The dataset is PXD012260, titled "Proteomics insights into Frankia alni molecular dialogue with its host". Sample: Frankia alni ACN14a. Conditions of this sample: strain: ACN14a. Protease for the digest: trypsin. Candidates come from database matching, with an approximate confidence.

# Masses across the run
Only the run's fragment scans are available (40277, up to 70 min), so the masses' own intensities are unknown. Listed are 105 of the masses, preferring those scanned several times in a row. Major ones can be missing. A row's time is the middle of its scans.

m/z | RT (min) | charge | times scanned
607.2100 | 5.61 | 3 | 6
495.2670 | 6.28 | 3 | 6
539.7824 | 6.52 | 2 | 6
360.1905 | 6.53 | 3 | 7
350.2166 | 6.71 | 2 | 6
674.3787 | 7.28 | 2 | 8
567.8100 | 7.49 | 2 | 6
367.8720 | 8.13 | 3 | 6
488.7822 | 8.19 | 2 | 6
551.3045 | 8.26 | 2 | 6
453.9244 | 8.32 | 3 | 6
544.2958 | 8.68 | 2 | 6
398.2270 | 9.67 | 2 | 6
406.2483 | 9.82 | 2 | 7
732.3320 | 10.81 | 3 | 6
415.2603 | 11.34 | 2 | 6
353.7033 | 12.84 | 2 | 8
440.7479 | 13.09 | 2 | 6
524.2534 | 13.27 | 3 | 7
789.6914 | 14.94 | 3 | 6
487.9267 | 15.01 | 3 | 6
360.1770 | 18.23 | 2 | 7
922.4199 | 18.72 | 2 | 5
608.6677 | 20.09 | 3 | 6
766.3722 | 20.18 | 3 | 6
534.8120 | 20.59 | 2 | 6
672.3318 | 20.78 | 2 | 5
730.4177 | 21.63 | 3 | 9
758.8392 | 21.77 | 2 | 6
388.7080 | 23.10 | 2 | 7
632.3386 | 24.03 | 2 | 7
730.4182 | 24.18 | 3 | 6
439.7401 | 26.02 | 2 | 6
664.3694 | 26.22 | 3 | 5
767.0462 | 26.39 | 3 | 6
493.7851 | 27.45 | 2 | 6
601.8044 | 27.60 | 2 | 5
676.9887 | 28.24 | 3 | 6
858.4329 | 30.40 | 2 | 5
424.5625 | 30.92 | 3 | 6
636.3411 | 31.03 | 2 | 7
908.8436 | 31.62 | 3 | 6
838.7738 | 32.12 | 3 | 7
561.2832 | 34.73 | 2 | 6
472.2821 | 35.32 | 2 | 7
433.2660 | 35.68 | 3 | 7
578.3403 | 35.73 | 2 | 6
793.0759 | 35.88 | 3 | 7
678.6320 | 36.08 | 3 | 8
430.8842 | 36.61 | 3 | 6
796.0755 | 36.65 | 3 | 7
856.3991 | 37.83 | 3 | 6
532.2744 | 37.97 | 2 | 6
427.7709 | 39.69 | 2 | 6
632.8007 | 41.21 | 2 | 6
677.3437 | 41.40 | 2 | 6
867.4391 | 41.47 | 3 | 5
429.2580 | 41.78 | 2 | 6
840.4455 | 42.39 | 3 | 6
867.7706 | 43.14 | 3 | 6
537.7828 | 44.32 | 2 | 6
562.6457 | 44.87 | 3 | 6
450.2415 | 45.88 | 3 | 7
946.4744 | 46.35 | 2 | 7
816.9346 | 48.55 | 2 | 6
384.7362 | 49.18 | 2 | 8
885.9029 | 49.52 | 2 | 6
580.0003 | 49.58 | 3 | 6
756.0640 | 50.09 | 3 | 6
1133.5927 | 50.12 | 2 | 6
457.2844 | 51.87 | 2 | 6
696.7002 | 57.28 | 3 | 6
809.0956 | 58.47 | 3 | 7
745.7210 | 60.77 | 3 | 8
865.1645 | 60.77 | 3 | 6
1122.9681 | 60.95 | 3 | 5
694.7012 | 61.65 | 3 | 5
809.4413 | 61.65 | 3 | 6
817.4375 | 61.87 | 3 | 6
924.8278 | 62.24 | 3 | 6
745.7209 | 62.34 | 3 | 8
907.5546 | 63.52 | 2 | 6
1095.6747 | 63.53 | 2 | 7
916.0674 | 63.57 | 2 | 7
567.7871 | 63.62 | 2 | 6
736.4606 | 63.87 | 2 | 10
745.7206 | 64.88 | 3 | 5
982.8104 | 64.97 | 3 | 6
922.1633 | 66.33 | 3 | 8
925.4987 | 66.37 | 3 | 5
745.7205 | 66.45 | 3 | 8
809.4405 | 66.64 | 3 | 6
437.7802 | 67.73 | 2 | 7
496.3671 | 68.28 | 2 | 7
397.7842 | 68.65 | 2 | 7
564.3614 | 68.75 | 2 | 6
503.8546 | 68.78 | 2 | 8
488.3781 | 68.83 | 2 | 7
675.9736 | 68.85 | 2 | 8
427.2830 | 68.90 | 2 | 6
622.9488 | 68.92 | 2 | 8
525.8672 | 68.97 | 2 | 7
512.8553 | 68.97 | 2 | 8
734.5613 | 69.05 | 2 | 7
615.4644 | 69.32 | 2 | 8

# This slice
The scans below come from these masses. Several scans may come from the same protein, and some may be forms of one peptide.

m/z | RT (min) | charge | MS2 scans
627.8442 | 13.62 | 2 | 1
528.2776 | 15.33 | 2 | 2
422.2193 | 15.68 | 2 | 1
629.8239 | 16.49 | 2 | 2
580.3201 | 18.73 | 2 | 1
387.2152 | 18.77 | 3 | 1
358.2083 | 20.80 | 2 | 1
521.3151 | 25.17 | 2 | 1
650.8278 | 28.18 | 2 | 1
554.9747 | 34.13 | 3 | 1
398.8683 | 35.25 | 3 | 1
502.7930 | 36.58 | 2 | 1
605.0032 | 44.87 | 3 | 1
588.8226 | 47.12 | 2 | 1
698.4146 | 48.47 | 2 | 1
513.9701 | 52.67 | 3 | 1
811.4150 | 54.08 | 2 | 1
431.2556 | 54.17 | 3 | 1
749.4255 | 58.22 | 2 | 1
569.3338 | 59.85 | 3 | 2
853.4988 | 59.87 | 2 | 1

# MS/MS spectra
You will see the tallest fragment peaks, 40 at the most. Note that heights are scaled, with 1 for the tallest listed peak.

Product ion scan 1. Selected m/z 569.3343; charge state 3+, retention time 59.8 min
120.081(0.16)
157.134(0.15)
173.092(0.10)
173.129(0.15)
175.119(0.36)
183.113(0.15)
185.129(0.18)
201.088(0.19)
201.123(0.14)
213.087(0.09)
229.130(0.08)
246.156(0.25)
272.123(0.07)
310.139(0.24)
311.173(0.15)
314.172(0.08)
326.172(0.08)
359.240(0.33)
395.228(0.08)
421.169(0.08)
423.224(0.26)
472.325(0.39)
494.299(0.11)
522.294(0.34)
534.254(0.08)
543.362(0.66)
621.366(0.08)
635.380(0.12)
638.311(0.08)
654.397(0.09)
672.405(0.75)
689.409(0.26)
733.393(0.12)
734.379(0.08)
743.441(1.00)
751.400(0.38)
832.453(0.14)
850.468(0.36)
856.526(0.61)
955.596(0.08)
Potential peptides:
1. VTQPPDLVLAEALLAR [secure, 99%]
Matched peaks: 743.441 y7, 672.405 y6, 543.362 y5, 856.526 y8, 472.325 y4, 751.400 b7, 175.119 y1, 850.468 b8, 522.294 int PPDLV, 359.240 y3, 423.224 int PPDL, 689.409 y13++, 246.156 y2, 310.139 int PPD, 201.088 int AE, 185.129 int LA, 157.134 int LA-CO, 183.113 b2-H2O, 173.129 a2, 311.173 b3-H2O, 832.453 b8-H2O, 201.123 b2, 635.380 int PPDLVL, 733.393 b7-H2O, 173.092 int AE-CO, 213.087 int PD, 654.397 y6-H2O, 229.130 y2-NH3, 734.379 b7-NH3, 955.596 y9, 638.311 b6, 314.172 int LAE, 326.172 int PDL, 272.123 int AEA

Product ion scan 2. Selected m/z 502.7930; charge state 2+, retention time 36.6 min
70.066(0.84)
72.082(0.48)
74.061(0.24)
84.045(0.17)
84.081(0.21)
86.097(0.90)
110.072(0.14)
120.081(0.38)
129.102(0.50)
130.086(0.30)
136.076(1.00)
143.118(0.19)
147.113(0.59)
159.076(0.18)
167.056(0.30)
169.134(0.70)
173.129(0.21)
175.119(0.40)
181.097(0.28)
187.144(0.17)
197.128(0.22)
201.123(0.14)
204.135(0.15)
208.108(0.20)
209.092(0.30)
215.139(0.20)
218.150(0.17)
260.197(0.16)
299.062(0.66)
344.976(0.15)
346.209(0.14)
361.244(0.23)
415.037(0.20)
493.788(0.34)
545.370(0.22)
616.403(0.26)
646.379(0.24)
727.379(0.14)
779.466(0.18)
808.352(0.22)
Potential peptides:
1. QPYAAITLK [secure, 99%]
Matched peaks: 136.076 imm(Y), 86.097 imm(L/I), 70.066 imm(P), 147.113 y1, 129.102 y1-H2O, 493.788 precursor-H2O++, 209.092 b2-NH3, 130.086 y1-NH3, 616.403 y6, 74.061 imm(T), 361.244 y3, 197.128 int IT-H2O, 545.370 y5, 84.081 imm(K-NH3), 215.139 int IT, 208.108 b2-H2O, 779.466 y7, 84.045 imm(Q-NH3), 187.144 int IT-CO, 260.197 y2, 727.379 b7-H2O

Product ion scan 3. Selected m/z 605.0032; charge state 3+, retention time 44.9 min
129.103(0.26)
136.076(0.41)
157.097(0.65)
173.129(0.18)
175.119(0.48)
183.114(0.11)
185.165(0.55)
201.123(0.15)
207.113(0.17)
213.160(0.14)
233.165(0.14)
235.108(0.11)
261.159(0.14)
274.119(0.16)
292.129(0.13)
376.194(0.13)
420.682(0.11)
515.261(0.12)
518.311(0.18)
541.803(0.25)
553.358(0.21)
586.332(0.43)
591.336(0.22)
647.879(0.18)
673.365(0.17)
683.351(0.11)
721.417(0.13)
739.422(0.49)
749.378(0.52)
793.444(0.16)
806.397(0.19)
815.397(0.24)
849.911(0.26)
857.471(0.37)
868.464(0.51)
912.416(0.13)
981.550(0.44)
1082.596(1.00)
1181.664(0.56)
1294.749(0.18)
Potential peptides:
1. VGAGSFLVTLEGEHKLR [secure, 99%]
Matched peaks: 1082.596 y9, 157.097 b2, 1181.664 y10, 185.165 int LV-CO, 868.464 y7, 739.422 y6, 175.119 y1, 981.550 y8, 857.471 y16++, 129.103 a2, 541.803 y9++, 591.336 y10++, 553.358 y4, 647.879 y11++, 173.129 int VT-CO, 1294.749 y11, 207.113 int SF-CO, 793.444 y14++, 274.119 int GSF-H2O, 201.123 int VT, 233.165 int FL-CO, 213.160 int LV, 261.159 int FL, 292.129 int GSF, 721.417 y12++, 183.114 int VT-H2O, 235.108 int SF

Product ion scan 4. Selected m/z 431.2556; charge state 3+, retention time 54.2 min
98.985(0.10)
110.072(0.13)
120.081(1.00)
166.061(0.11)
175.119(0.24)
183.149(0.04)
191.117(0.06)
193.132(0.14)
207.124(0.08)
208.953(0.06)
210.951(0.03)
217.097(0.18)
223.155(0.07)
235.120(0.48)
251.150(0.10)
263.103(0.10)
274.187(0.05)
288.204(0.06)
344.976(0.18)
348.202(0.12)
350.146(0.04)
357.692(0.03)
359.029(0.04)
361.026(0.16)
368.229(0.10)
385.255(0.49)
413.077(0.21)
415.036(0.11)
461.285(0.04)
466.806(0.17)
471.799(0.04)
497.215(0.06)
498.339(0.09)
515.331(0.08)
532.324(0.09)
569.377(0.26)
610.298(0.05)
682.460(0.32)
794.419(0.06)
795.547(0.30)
Potential peptides:
1. FDPHLLALPLR [secure, 99%]
Matched peaks: 120.081 imm(F), 385.255 y3, 235.120 int PH, 682.460 y6, 795.547 y7, 569.377 y5, 175.119 y1, 466.806 y8++, 193.132 y3++, 110.072 imm(H), 348.202 int PHL, 368.229 y3-NH3, 251.150 int HL, 263.103 b2, 498.339 y4, 532.324 int PHLLA, 207.124 int PH-CO, 515.331 y9++, 223.155 int HL-CO, 497.215 b4, 288.204 y2, 794.419 b7, 610.298 b5, 461.285 int PHLL, 350.146 int DPH

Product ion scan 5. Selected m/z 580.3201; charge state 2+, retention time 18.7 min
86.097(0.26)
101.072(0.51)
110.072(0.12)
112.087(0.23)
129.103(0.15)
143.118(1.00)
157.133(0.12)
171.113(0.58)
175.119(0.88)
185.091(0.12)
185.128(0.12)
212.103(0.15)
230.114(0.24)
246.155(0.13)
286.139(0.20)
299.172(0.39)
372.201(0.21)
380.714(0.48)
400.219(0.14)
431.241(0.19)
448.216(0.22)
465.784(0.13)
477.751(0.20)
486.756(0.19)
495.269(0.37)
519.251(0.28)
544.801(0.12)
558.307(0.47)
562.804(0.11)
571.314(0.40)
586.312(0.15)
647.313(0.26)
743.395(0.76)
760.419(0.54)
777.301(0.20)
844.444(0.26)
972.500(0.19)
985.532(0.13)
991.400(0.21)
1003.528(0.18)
Potential peptides:
1. AVQTPQGFRR [secure, 99%]
Matched peaks: 143.118 a2, 175.119 y1, 743.395 y6-NH3, 171.113 b2, 760.419 y6, 101.072 imm(Q), 380.714 y6++, 571.314 precursor-H2O++, 299.172 b3, 495.269 y8++, 844.444 y7-NH3, 230.114 int QT, 112.087 imm(R-NH3), 372.201 y6-NH3++, 486.756 y8-NH3++, 972.500 y8-NH3, 431.241 y7++, 212.103 int QT-H2O, 586.312 int PQGFR, 400.219 b4, 985.532 b9, 544.801 y9++

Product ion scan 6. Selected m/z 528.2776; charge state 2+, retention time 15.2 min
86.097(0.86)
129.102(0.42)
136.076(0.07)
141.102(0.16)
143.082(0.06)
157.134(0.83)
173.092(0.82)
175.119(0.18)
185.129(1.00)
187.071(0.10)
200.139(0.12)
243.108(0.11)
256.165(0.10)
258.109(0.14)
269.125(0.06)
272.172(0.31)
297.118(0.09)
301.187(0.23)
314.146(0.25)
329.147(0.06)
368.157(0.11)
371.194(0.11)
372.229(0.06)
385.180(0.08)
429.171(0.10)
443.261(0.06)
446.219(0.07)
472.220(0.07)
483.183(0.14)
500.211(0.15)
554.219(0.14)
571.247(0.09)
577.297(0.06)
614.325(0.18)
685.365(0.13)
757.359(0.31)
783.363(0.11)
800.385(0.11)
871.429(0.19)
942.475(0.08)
Potential peptides:
1. LAADAGNAAKPG [secure, 99%]
Matched peaks: 185.129 b2, 86.097 imm(L/I), 157.134 a2, 173.092 y2, 314.146 int AGNA, 301.187 y3, 871.429 y10, 614.325 y7, 258.109 int AAD, 685.365 y8, 200.139 int AK, 243.108 int AGN, 800.385 y9, 371.194 b4, 783.363 y9-NH3, 256.165 b3, 187.071 int AD, 942.475 y11, 443.261 y5, 372.229 y4, 329.147 int AADA, 143.082 int AA

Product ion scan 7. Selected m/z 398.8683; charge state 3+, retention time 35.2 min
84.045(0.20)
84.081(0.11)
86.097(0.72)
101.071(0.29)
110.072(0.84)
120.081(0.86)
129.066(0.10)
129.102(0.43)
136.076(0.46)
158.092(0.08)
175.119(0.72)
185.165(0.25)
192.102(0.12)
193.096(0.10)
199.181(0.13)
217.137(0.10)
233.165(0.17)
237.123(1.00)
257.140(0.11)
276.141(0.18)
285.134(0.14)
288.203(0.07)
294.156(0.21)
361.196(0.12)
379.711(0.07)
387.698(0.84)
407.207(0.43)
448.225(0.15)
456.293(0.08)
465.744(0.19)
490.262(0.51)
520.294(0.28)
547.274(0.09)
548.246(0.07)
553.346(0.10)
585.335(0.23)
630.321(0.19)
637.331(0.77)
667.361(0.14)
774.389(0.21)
Potential peptides:
1. TYGVHFSIDR [secure, 99%]
Matched peaks: 237.123 a2, 120.081 imm(F), 110.072 imm(H), 387.698 y6++, 637.331 y5, 86.097 imm(L/I), 175.119 y1, 490.262 y4, 136.076 imm(Y), 294.156 int GVH, 774.389 y6, 465.744 y8++, 285.134 int HF, 257.140 int HF-CO, 547.274 y9++, 158.092 y1-NH3

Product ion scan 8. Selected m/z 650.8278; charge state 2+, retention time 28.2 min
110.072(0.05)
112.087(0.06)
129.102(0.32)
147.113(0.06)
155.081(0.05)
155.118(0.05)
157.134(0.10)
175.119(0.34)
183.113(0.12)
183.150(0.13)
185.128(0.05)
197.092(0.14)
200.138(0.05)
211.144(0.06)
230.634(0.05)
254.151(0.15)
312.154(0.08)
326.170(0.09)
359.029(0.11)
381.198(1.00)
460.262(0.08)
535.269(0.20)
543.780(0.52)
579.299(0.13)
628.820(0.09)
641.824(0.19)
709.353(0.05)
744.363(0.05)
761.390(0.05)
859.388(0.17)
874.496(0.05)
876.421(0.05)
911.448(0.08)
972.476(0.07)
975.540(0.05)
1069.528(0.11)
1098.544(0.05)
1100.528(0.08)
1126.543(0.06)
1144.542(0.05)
Potential peptides:
1. (+42.01)-TAPIDTAERER [secure, 99%]
Matched peaks: 381.198 y6++, 543.780 y9++, 175.119 y1, 535.269 y9-NH3++, 641.824 precursor-H2O++, 859.388 y7-NH3, 197.092 b2-H2O, 579.299 y10++, 183.150 int PI-CO, 1069.528 y9-NH3, 326.170 int PID, 460.262 y3, 312.154 b3, 972.476 y8-NH3, 211.144 int PI, 1126.543 b10, 112.087 imm(R-NH3), 761.390 y6, 744.363 y6-NH3, 876.421 y7, 1098.544 a10

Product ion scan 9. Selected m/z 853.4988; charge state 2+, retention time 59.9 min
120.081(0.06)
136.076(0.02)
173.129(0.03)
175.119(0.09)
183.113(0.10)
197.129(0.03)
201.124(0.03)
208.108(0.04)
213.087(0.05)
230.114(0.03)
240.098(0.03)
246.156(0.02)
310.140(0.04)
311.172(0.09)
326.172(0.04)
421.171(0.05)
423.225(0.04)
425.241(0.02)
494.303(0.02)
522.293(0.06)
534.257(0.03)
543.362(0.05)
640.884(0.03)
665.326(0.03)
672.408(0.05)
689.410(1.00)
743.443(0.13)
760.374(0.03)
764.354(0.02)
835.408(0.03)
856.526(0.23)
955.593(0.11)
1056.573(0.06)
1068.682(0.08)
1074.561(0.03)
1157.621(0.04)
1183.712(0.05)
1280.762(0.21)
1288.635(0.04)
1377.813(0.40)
Same neutral mass as scan 1, at another charge and at about the same time. Shared peaks include that scan's y1, y2, y5, y6, y7, y8, y9 and y13++.
Potential peptides:
1. VTQPPDLVLAEALLAR [secure, 99%]
Matched peaks: 689.410 y13++, 1377.813 y13, 856.526 y8, 1280.762 y12, 743.443 y7, 955.593 y9, 183.113 b2-H2O, 311.172 b3-H2O, 175.119 y1, 1068.682 y10, 522.293 int PPDLV, 213.087 int PD, 543.362 y5, 672.408 y6, 1183.712 y11, 310.140 int PPD, 326.172 int PDL, 423.225 int PPDL, 201.124 b2, 173.129 a2, 230.114 int TQ, 640.884 y12++, 246.156 y2, 425.241 int PDLV
Probable co-eluting peptide: DLADHLPAIGALTITPDVVTEAVAR/3 at m/z 853.46, with 665.326 b6, 1056.573 y10, 1074.561 b11, 1157.621 y11

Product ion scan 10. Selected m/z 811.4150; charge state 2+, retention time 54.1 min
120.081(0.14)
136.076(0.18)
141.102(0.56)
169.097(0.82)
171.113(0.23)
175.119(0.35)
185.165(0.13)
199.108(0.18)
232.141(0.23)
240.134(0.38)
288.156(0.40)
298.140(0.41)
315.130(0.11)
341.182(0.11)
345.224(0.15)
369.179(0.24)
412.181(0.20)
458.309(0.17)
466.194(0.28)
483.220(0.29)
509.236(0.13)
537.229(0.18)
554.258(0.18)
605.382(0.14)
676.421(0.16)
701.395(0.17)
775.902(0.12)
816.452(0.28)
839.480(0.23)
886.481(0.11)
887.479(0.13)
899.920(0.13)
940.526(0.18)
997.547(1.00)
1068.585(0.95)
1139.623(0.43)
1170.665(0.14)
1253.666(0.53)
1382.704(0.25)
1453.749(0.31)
Potential peptides:
1. APAENAAGTYAFLLGR [probable, 90%]
Matched peaks: 997.547 y9, 1068.585 y10, 169.097 b2, 141.102 a2, 1253.666 y12, 1139.623 y11, 298.140 int PAE, 240.134 b3, 175.119 y1, 1453.749 y14, 483.220 b5, 466.194 b5-NH3, 1382.704 y13, 369.179 b4, 171.113 int LG, 839.480 y7, 232.141 y2, 412.181 int PAEN, 136.076 imm(Y), 554.258 b6, 940.526 y8, 537.229 b6-NH3, 458.309 y4, 676.421 y6, 345.224 y3, 605.382 y5, 120.081 imm(F), 775.902 y15++, 341.182 a4, 315.130 int AEN

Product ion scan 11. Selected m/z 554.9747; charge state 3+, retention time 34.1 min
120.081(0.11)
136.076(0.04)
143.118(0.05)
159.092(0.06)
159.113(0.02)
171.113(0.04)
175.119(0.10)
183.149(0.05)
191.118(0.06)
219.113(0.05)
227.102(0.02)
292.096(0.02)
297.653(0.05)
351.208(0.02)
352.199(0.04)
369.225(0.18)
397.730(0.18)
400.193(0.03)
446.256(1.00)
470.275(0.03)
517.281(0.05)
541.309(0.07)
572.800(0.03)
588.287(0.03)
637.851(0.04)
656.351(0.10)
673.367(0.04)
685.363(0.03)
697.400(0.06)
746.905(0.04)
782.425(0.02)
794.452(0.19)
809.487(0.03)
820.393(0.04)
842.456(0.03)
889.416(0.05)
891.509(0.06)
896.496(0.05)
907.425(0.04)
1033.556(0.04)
Potential peptides:
1. VAFALQHGEHATLLR [secure, 99%]
Matched peaks: 120.081 imm(F), 175.119 y1, 143.118 a2, 517.281 y9++, 896.496 y8, 171.113 b2, 746.905 y13++, 637.851 y11++, 673.367 y12++, 1033.556 y9, 572.800 y10-NH3++, 782.425 y14++
Probable co-eluting peptide: FAPPGVATPPR/2 at m/z 555.31, with 219.113 b2, 369.225 y3, 470.275 y4, 541.309 y5, 697.400 y7, 794.452 y8, 891.509 y9

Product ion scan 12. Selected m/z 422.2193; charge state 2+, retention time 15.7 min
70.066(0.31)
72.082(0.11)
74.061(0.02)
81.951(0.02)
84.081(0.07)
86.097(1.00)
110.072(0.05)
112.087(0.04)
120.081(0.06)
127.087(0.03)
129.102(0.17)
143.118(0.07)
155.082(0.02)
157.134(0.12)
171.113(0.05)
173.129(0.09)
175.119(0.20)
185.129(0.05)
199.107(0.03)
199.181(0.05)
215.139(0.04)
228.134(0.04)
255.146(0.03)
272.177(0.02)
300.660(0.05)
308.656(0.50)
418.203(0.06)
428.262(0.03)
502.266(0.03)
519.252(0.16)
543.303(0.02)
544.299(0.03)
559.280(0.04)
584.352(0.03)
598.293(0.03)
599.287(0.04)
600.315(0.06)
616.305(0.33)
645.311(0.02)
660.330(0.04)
Potential peptides:
1. GGLPTNER [probable, 95%]
Matched peaks: 86.097 imm(L/I), 308.656 y5++, 616.305 y5, 70.066 imm(P), 175.119 y1, 519.252 y4, 143.118 int GL-CO, 418.203 y3, 171.113 int GL, 228.134 b3, 112.087 imm(R-NH3), 199.107 int PT, 598.293 y5-H2O, 74.061 imm(T)

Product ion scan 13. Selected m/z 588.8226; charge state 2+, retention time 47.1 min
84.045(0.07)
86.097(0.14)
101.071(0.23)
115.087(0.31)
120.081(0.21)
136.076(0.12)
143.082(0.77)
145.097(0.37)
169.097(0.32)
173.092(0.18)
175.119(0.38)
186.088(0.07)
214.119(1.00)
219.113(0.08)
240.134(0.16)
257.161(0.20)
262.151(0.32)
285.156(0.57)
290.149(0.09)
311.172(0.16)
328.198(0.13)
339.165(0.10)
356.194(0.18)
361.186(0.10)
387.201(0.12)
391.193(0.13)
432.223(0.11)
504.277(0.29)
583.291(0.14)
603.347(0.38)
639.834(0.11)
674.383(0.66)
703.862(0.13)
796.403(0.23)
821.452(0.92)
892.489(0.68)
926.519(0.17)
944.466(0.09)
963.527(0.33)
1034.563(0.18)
Potential peptides:
1. AAAAAFAVLESR [secure, 99%]
Matched peaks: 214.119 b3, 821.452 y7, 143.082 b2, 892.489 y8, 674.383 y6, 285.156 b4, 175.119 y1, 603.347 y5, 963.527 y9, 262.151 y2, 115.087 a2, 504.277 y4, 120.081 imm(F), 257.161 a4, 1034.563 y10, 356.194 b5, 86.097 imm(L/I), 391.193 y3, 328.198 a5, 361.186 int AAAF, 290.149 int AAF, 219.113 int AF, 84.045 imm(E-H2O)

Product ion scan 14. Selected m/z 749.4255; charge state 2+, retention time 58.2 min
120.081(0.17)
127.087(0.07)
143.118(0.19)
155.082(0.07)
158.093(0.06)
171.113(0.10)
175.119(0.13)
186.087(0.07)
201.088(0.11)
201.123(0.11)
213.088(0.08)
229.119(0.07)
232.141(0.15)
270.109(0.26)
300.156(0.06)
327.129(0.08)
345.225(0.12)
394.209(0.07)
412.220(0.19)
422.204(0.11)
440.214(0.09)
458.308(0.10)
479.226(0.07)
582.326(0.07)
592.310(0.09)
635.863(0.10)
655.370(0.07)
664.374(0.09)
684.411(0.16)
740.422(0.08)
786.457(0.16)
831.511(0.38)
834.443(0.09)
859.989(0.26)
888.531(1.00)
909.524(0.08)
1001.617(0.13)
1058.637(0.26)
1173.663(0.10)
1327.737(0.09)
Potential peptides:
1. GIGPDGLGPYLLLGR [secure, 99%]
Matched peaks: 888.531 y8, 831.511 y7, 270.109 int GPD, 1058.637 y10, 412.220 a5, 143.118 a2, 232.141 y2, 1001.617 y9, 175.119 y1, 345.225 y3, 422.204 b5-H2O, 1173.663 y11, 635.863 y12++, 171.113 b2, 458.308 y4, 592.310 b7-H2O, 440.214 b5, 664.374 y13++, 1327.737 y13, 740.422 precursor-H2O++, 213.088 int PD, 327.129 int GPDG, 127.087 int GP-CO, 155.082 int GP, 479.226 b6-H2O, 655.370 y13-H2O++, 158.093 y1-NH3

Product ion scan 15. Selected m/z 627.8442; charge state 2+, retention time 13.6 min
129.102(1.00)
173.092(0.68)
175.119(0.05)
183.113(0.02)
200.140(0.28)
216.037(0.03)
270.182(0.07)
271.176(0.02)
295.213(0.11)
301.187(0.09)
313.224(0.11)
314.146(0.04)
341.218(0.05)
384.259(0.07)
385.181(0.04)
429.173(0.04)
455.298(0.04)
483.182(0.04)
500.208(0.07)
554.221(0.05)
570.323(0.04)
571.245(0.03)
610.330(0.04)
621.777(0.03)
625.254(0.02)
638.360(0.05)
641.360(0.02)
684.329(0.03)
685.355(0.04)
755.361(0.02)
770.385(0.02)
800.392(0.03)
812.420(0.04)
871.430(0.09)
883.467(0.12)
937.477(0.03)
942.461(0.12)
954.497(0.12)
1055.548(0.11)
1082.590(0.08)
Against scan 6, this peptide measures about 199.13 Da heavier. The peaks in common include that scan's y2, y3, y8, y9, y10 and y11. Shifted by that mass: scan 6's b2 to 384.259 (b4 here), b3 to 455.298 (b5 here), b4 to 570.323 (b6 here).
Potential peptides:
1. AKLAADAGNAAKPG [secure, 99%]
Matched peaks: 173.092 y2, 200.140 b2, 954.497 b11, 942.461 y11, 883.467 b10, 295.213 b3-H2O, 1055.548 y12, 313.224 b3, 301.187 y3, 871.430 y10, 1082.590 b12, 384.259 b4, 455.298 b5, 812.420 b9, 685.355 y8, 314.146 int AGNA, 570.323 b6, 937.477 b11-NH3, 800.392 y9, 271.176 int AAK, 183.113 b2-NH3, 641.360 b7

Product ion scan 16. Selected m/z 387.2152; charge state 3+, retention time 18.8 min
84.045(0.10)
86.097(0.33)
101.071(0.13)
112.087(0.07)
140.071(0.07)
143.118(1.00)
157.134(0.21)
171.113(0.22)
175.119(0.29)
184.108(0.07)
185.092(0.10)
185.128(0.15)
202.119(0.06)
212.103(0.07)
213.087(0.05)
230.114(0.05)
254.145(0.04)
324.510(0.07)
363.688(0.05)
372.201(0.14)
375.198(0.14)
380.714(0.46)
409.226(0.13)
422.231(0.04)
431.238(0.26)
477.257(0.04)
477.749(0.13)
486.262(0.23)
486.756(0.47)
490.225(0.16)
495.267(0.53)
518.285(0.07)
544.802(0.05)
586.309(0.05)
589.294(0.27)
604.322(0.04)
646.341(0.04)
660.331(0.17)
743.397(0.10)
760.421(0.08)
Same neutral mass as scan 5, at another charge and at about the same time. Recurring here: scan 5's b2, y1, y6, y6++, y7++, y8++ and y9++.
Potential peptides:
1. AVQTPQGFRR [secure, 99%]
Matched peaks: 143.118 a2, 495.267 y8++, 486.756 y8-NH3++, 380.714 y6++, 175.119 y1, 431.238 y7++, 486.262 y8-H2O++, 171.113 b2, 372.201 y6-NH3++, 101.071 imm(Q), 84.045 imm(Q-NH3), 743.397 y6-NH3, 760.421 y6, 112.087 imm(R-NH3), 518.285 y4-NH3, 212.103 int QT-H2O, 202.119 int QT-CO, 230.114 int QT, 586.309 int PQGFR, 544.802 y9++, 646.341 y5-NH3, 422.231 y7-H2O++

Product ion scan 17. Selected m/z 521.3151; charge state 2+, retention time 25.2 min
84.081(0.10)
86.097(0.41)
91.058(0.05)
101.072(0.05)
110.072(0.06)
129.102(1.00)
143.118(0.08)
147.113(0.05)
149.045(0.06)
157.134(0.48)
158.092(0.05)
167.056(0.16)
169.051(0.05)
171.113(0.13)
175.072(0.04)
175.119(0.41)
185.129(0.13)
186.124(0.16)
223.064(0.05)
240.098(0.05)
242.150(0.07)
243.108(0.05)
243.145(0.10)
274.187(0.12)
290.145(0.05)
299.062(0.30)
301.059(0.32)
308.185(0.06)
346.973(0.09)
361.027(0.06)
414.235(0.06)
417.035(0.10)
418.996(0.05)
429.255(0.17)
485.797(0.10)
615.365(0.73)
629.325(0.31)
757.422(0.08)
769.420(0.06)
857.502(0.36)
Potential peptides:
1. ALGGKPMLVR [secure, 99%]
Matched peaks: 615.365 y5, 157.134 a2, 86.097 imm(L/I), 175.119 y1, 857.502 y8, 429.255 y8++, 186.124 int GK, 171.113 int LG, 185.129 b2, 274.187 y2, 243.145 int GGK, 84.081 imm(K-NH3), 485.797 y9++, 143.118 int LG-CO, 242.150 b3, 308.185 y5++, 158.092 y1-NH3

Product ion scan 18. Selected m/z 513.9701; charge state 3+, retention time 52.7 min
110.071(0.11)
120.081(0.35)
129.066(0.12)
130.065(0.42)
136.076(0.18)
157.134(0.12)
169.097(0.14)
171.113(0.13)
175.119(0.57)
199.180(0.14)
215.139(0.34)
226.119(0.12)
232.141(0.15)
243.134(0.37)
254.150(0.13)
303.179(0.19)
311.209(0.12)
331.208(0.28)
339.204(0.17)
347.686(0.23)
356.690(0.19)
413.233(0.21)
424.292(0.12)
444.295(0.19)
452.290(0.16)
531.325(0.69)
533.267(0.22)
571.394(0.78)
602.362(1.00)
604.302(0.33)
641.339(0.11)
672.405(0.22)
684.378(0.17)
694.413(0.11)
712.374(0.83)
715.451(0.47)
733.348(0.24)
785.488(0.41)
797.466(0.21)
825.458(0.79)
Potential peptides:
1. QRPTASALLASLVGR [secure, 99%]
Matched peaks: 602.362 y6, 712.374 b7, 825.458 b8, 531.325 y5, 175.119 y1, 715.451 y7, 331.208 y3, 347.686 b7-H2O++, 797.466 a8, 413.233 b8++, 444.295 y4, 356.690 b7++, 684.378 a7, 232.141 y2, 641.339 b6
Probable co-eluting peptide: IGPAIIELEATEQR/3 at m/z 513.95, with 171.113 b2, 303.179 y2, 339.204 b4, 452.290 b5, 533.267 y4, 604.302 y5, 694.413 b7, 733.348 y6

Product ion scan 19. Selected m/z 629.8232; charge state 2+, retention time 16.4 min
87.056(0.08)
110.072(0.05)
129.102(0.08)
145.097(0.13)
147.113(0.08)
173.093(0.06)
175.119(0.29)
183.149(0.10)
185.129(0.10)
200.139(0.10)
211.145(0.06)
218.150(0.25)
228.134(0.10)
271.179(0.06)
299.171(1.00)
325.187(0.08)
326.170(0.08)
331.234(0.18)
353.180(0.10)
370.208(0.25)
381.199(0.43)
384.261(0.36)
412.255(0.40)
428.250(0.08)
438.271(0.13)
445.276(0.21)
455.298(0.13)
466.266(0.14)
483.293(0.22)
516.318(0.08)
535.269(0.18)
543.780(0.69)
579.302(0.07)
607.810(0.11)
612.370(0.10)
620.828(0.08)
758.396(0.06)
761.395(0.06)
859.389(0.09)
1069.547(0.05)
Compared with scan 8, the neutral mass is about 42.01 Da lighter. Recurring here: scan 8's y1, y6, y6++, y9++ and y10++.
Potential peptides:
1. TAPIDTAERER [probable, 90%]
Matched peaks: 543.780 y9++, 381.199 y6++, 175.119 y1, 535.269 y9-NH3++, 145.097 a2, 859.389 y7-NH3, 326.170 int PID, 620.828 precursor-H2O++, 579.302 y10++, 173.093 b2, 761.395 y6, 1069.547 y9-NH3

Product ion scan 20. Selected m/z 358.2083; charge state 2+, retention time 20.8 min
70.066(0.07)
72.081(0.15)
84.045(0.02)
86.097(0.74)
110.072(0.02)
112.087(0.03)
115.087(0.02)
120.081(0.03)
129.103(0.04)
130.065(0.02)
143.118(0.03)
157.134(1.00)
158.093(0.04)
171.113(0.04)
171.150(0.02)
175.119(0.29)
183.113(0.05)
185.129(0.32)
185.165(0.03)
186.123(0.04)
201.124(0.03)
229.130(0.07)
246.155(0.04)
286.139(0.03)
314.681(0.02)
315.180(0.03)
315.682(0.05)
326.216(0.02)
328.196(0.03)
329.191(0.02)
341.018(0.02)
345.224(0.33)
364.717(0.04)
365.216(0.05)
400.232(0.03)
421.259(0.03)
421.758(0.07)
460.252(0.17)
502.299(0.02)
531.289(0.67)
Potential peptides:
1. ALADVAR [secure, 98%]
Matched peaks: 157.134 a2, 86.097 imm(L/I), 531.289 y5, 345.224 y3, 185.129 b2, 175.119 y1, 460.252 y4, 72.081 imm(V), 229.130 y2-NH3, 246.155 y2, 158.093 y1-NH3, 171.113 int VA, 286.139 int ADV, 143.118 int VA-CO, 328.196 y3-NH3, 112.087 imm(R-NH3)

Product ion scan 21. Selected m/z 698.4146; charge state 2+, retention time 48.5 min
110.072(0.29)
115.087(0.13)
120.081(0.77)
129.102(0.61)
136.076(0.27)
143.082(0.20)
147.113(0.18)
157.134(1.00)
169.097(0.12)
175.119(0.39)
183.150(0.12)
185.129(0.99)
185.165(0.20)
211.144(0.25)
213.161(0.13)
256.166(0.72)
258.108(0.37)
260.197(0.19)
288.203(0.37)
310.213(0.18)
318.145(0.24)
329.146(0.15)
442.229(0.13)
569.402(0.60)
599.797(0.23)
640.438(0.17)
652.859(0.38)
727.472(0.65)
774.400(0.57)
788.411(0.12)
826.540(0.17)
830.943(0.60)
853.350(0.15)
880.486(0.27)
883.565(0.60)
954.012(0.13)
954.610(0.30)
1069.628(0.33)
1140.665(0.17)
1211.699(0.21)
Potential peptides:
1. AIAADAGVSAPLVLK [secure, 99%]
Matched peaks: 157.134 a2, 185.129 b2, 256.166 b3, 727.472 y7, 129.102 y1-H2O, 883.565 y9, 569.402 y5, 258.108 int AAD, 1069.628 y11, 211.144 int PL, 1211.699 y13, 143.082 int AA, 185.165 int LV-CO, 260.197 y2, 147.113 y1, 310.213 int PLV, 826.540 y8, 1140.665 y12, 640.438 y6, 329.146 int AADA, 442.229 b5, 115.087 int AA-CO, 213.161 int LV, 169.097 int AP, 183.150 int PL-CO

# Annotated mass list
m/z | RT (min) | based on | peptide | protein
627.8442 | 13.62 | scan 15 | AKLAADAGNAAKPG | YbjN domain-containing protein (Q0RS50)
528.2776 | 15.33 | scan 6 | LAADAGNAAKPG | YbjN domain-containing protein (Q0RS50)
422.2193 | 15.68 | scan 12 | GGLPTNER | rnc
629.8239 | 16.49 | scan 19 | TAPIDTAERER | YbjN domain-containing protein (Q0RS50)
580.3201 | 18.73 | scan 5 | AVQTPQGFRR | ispD
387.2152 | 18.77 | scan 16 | AVQTPQGFRR | ispD
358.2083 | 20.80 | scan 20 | ALADVAR | rnc
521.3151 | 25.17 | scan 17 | ALGGKPMLVR | ispD
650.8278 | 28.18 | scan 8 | (+42.01)-TAPIDTAERER | YbjN domain-containing protein (Q0RS50)
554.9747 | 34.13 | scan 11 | VAFALQHGEHATLLR | TetR-family transcriptional regulator (Q0RJ74)
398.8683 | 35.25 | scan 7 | TYGVHFSIDR | YbjN domain-containing protein (Q0RS50)
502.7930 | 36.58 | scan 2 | QPYAAITLK | TetR-family transcriptional regulator (Q0RJ74)
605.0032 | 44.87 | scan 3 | VGAGSFLVTLEGEHKLR | YbjN domain-containing protein (Q0RS50)
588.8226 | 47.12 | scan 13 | AAAAAFAVLESR | rnc
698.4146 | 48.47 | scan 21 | AIAADAGVSAPLVLK | TetR-family transcriptional regulator (Q0RJ74)
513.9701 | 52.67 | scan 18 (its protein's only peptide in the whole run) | QRPTASALLASLVGR | non-specific serine/threonine protein kinase (Q0RRK1) (rests on one peptide)
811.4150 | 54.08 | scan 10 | APAENAAGTYAFLLGR | YbjN domain-containing protein (Q0RS50)
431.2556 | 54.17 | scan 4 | FDPHLLALPLR | N-acetyltransferase domain-containing protein (Q0RPK8)
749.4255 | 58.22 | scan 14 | GIGPDGLGPYLLLGR | rnc
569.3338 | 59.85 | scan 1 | VTQPPDLVLAEALLAR | ispD
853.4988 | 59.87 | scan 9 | VTQPPDLVLAEALLAR | ispD

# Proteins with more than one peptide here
- Scans 1, 5, 9, 16 and 17: 3 peptides of 2-C-methyl-D-erythritol 4-phosphate cytidylyltransferase (ispD, Q0RBN7). These scans cover residues 20-29, 149-158 and 198-213 of its 247 residues.
- Scans 2, 11 and 21: 3 peptides of TetR-family transcriptional regulator (FRAAL3795, Q0RJ74). These scans cover residues 39-62 and 114-128 of its 198 residues.
- Scans 3, 6, 7, 8, 10, 15 and 19: 6 peptides of YbjN domain-containing protein (FRAAL0949, Q0RS50). These scans cover residues 2-12, 31-47, 68-83, 87-96 and 151-164 of its 164 residues.
- Scans 12, 13, 14 and 20: 4 peptides of Ribonuclease 3 (rnc, Q0RDN0). These scans cover residues 41-48, 89-110 and 225-236 of its 272 residues.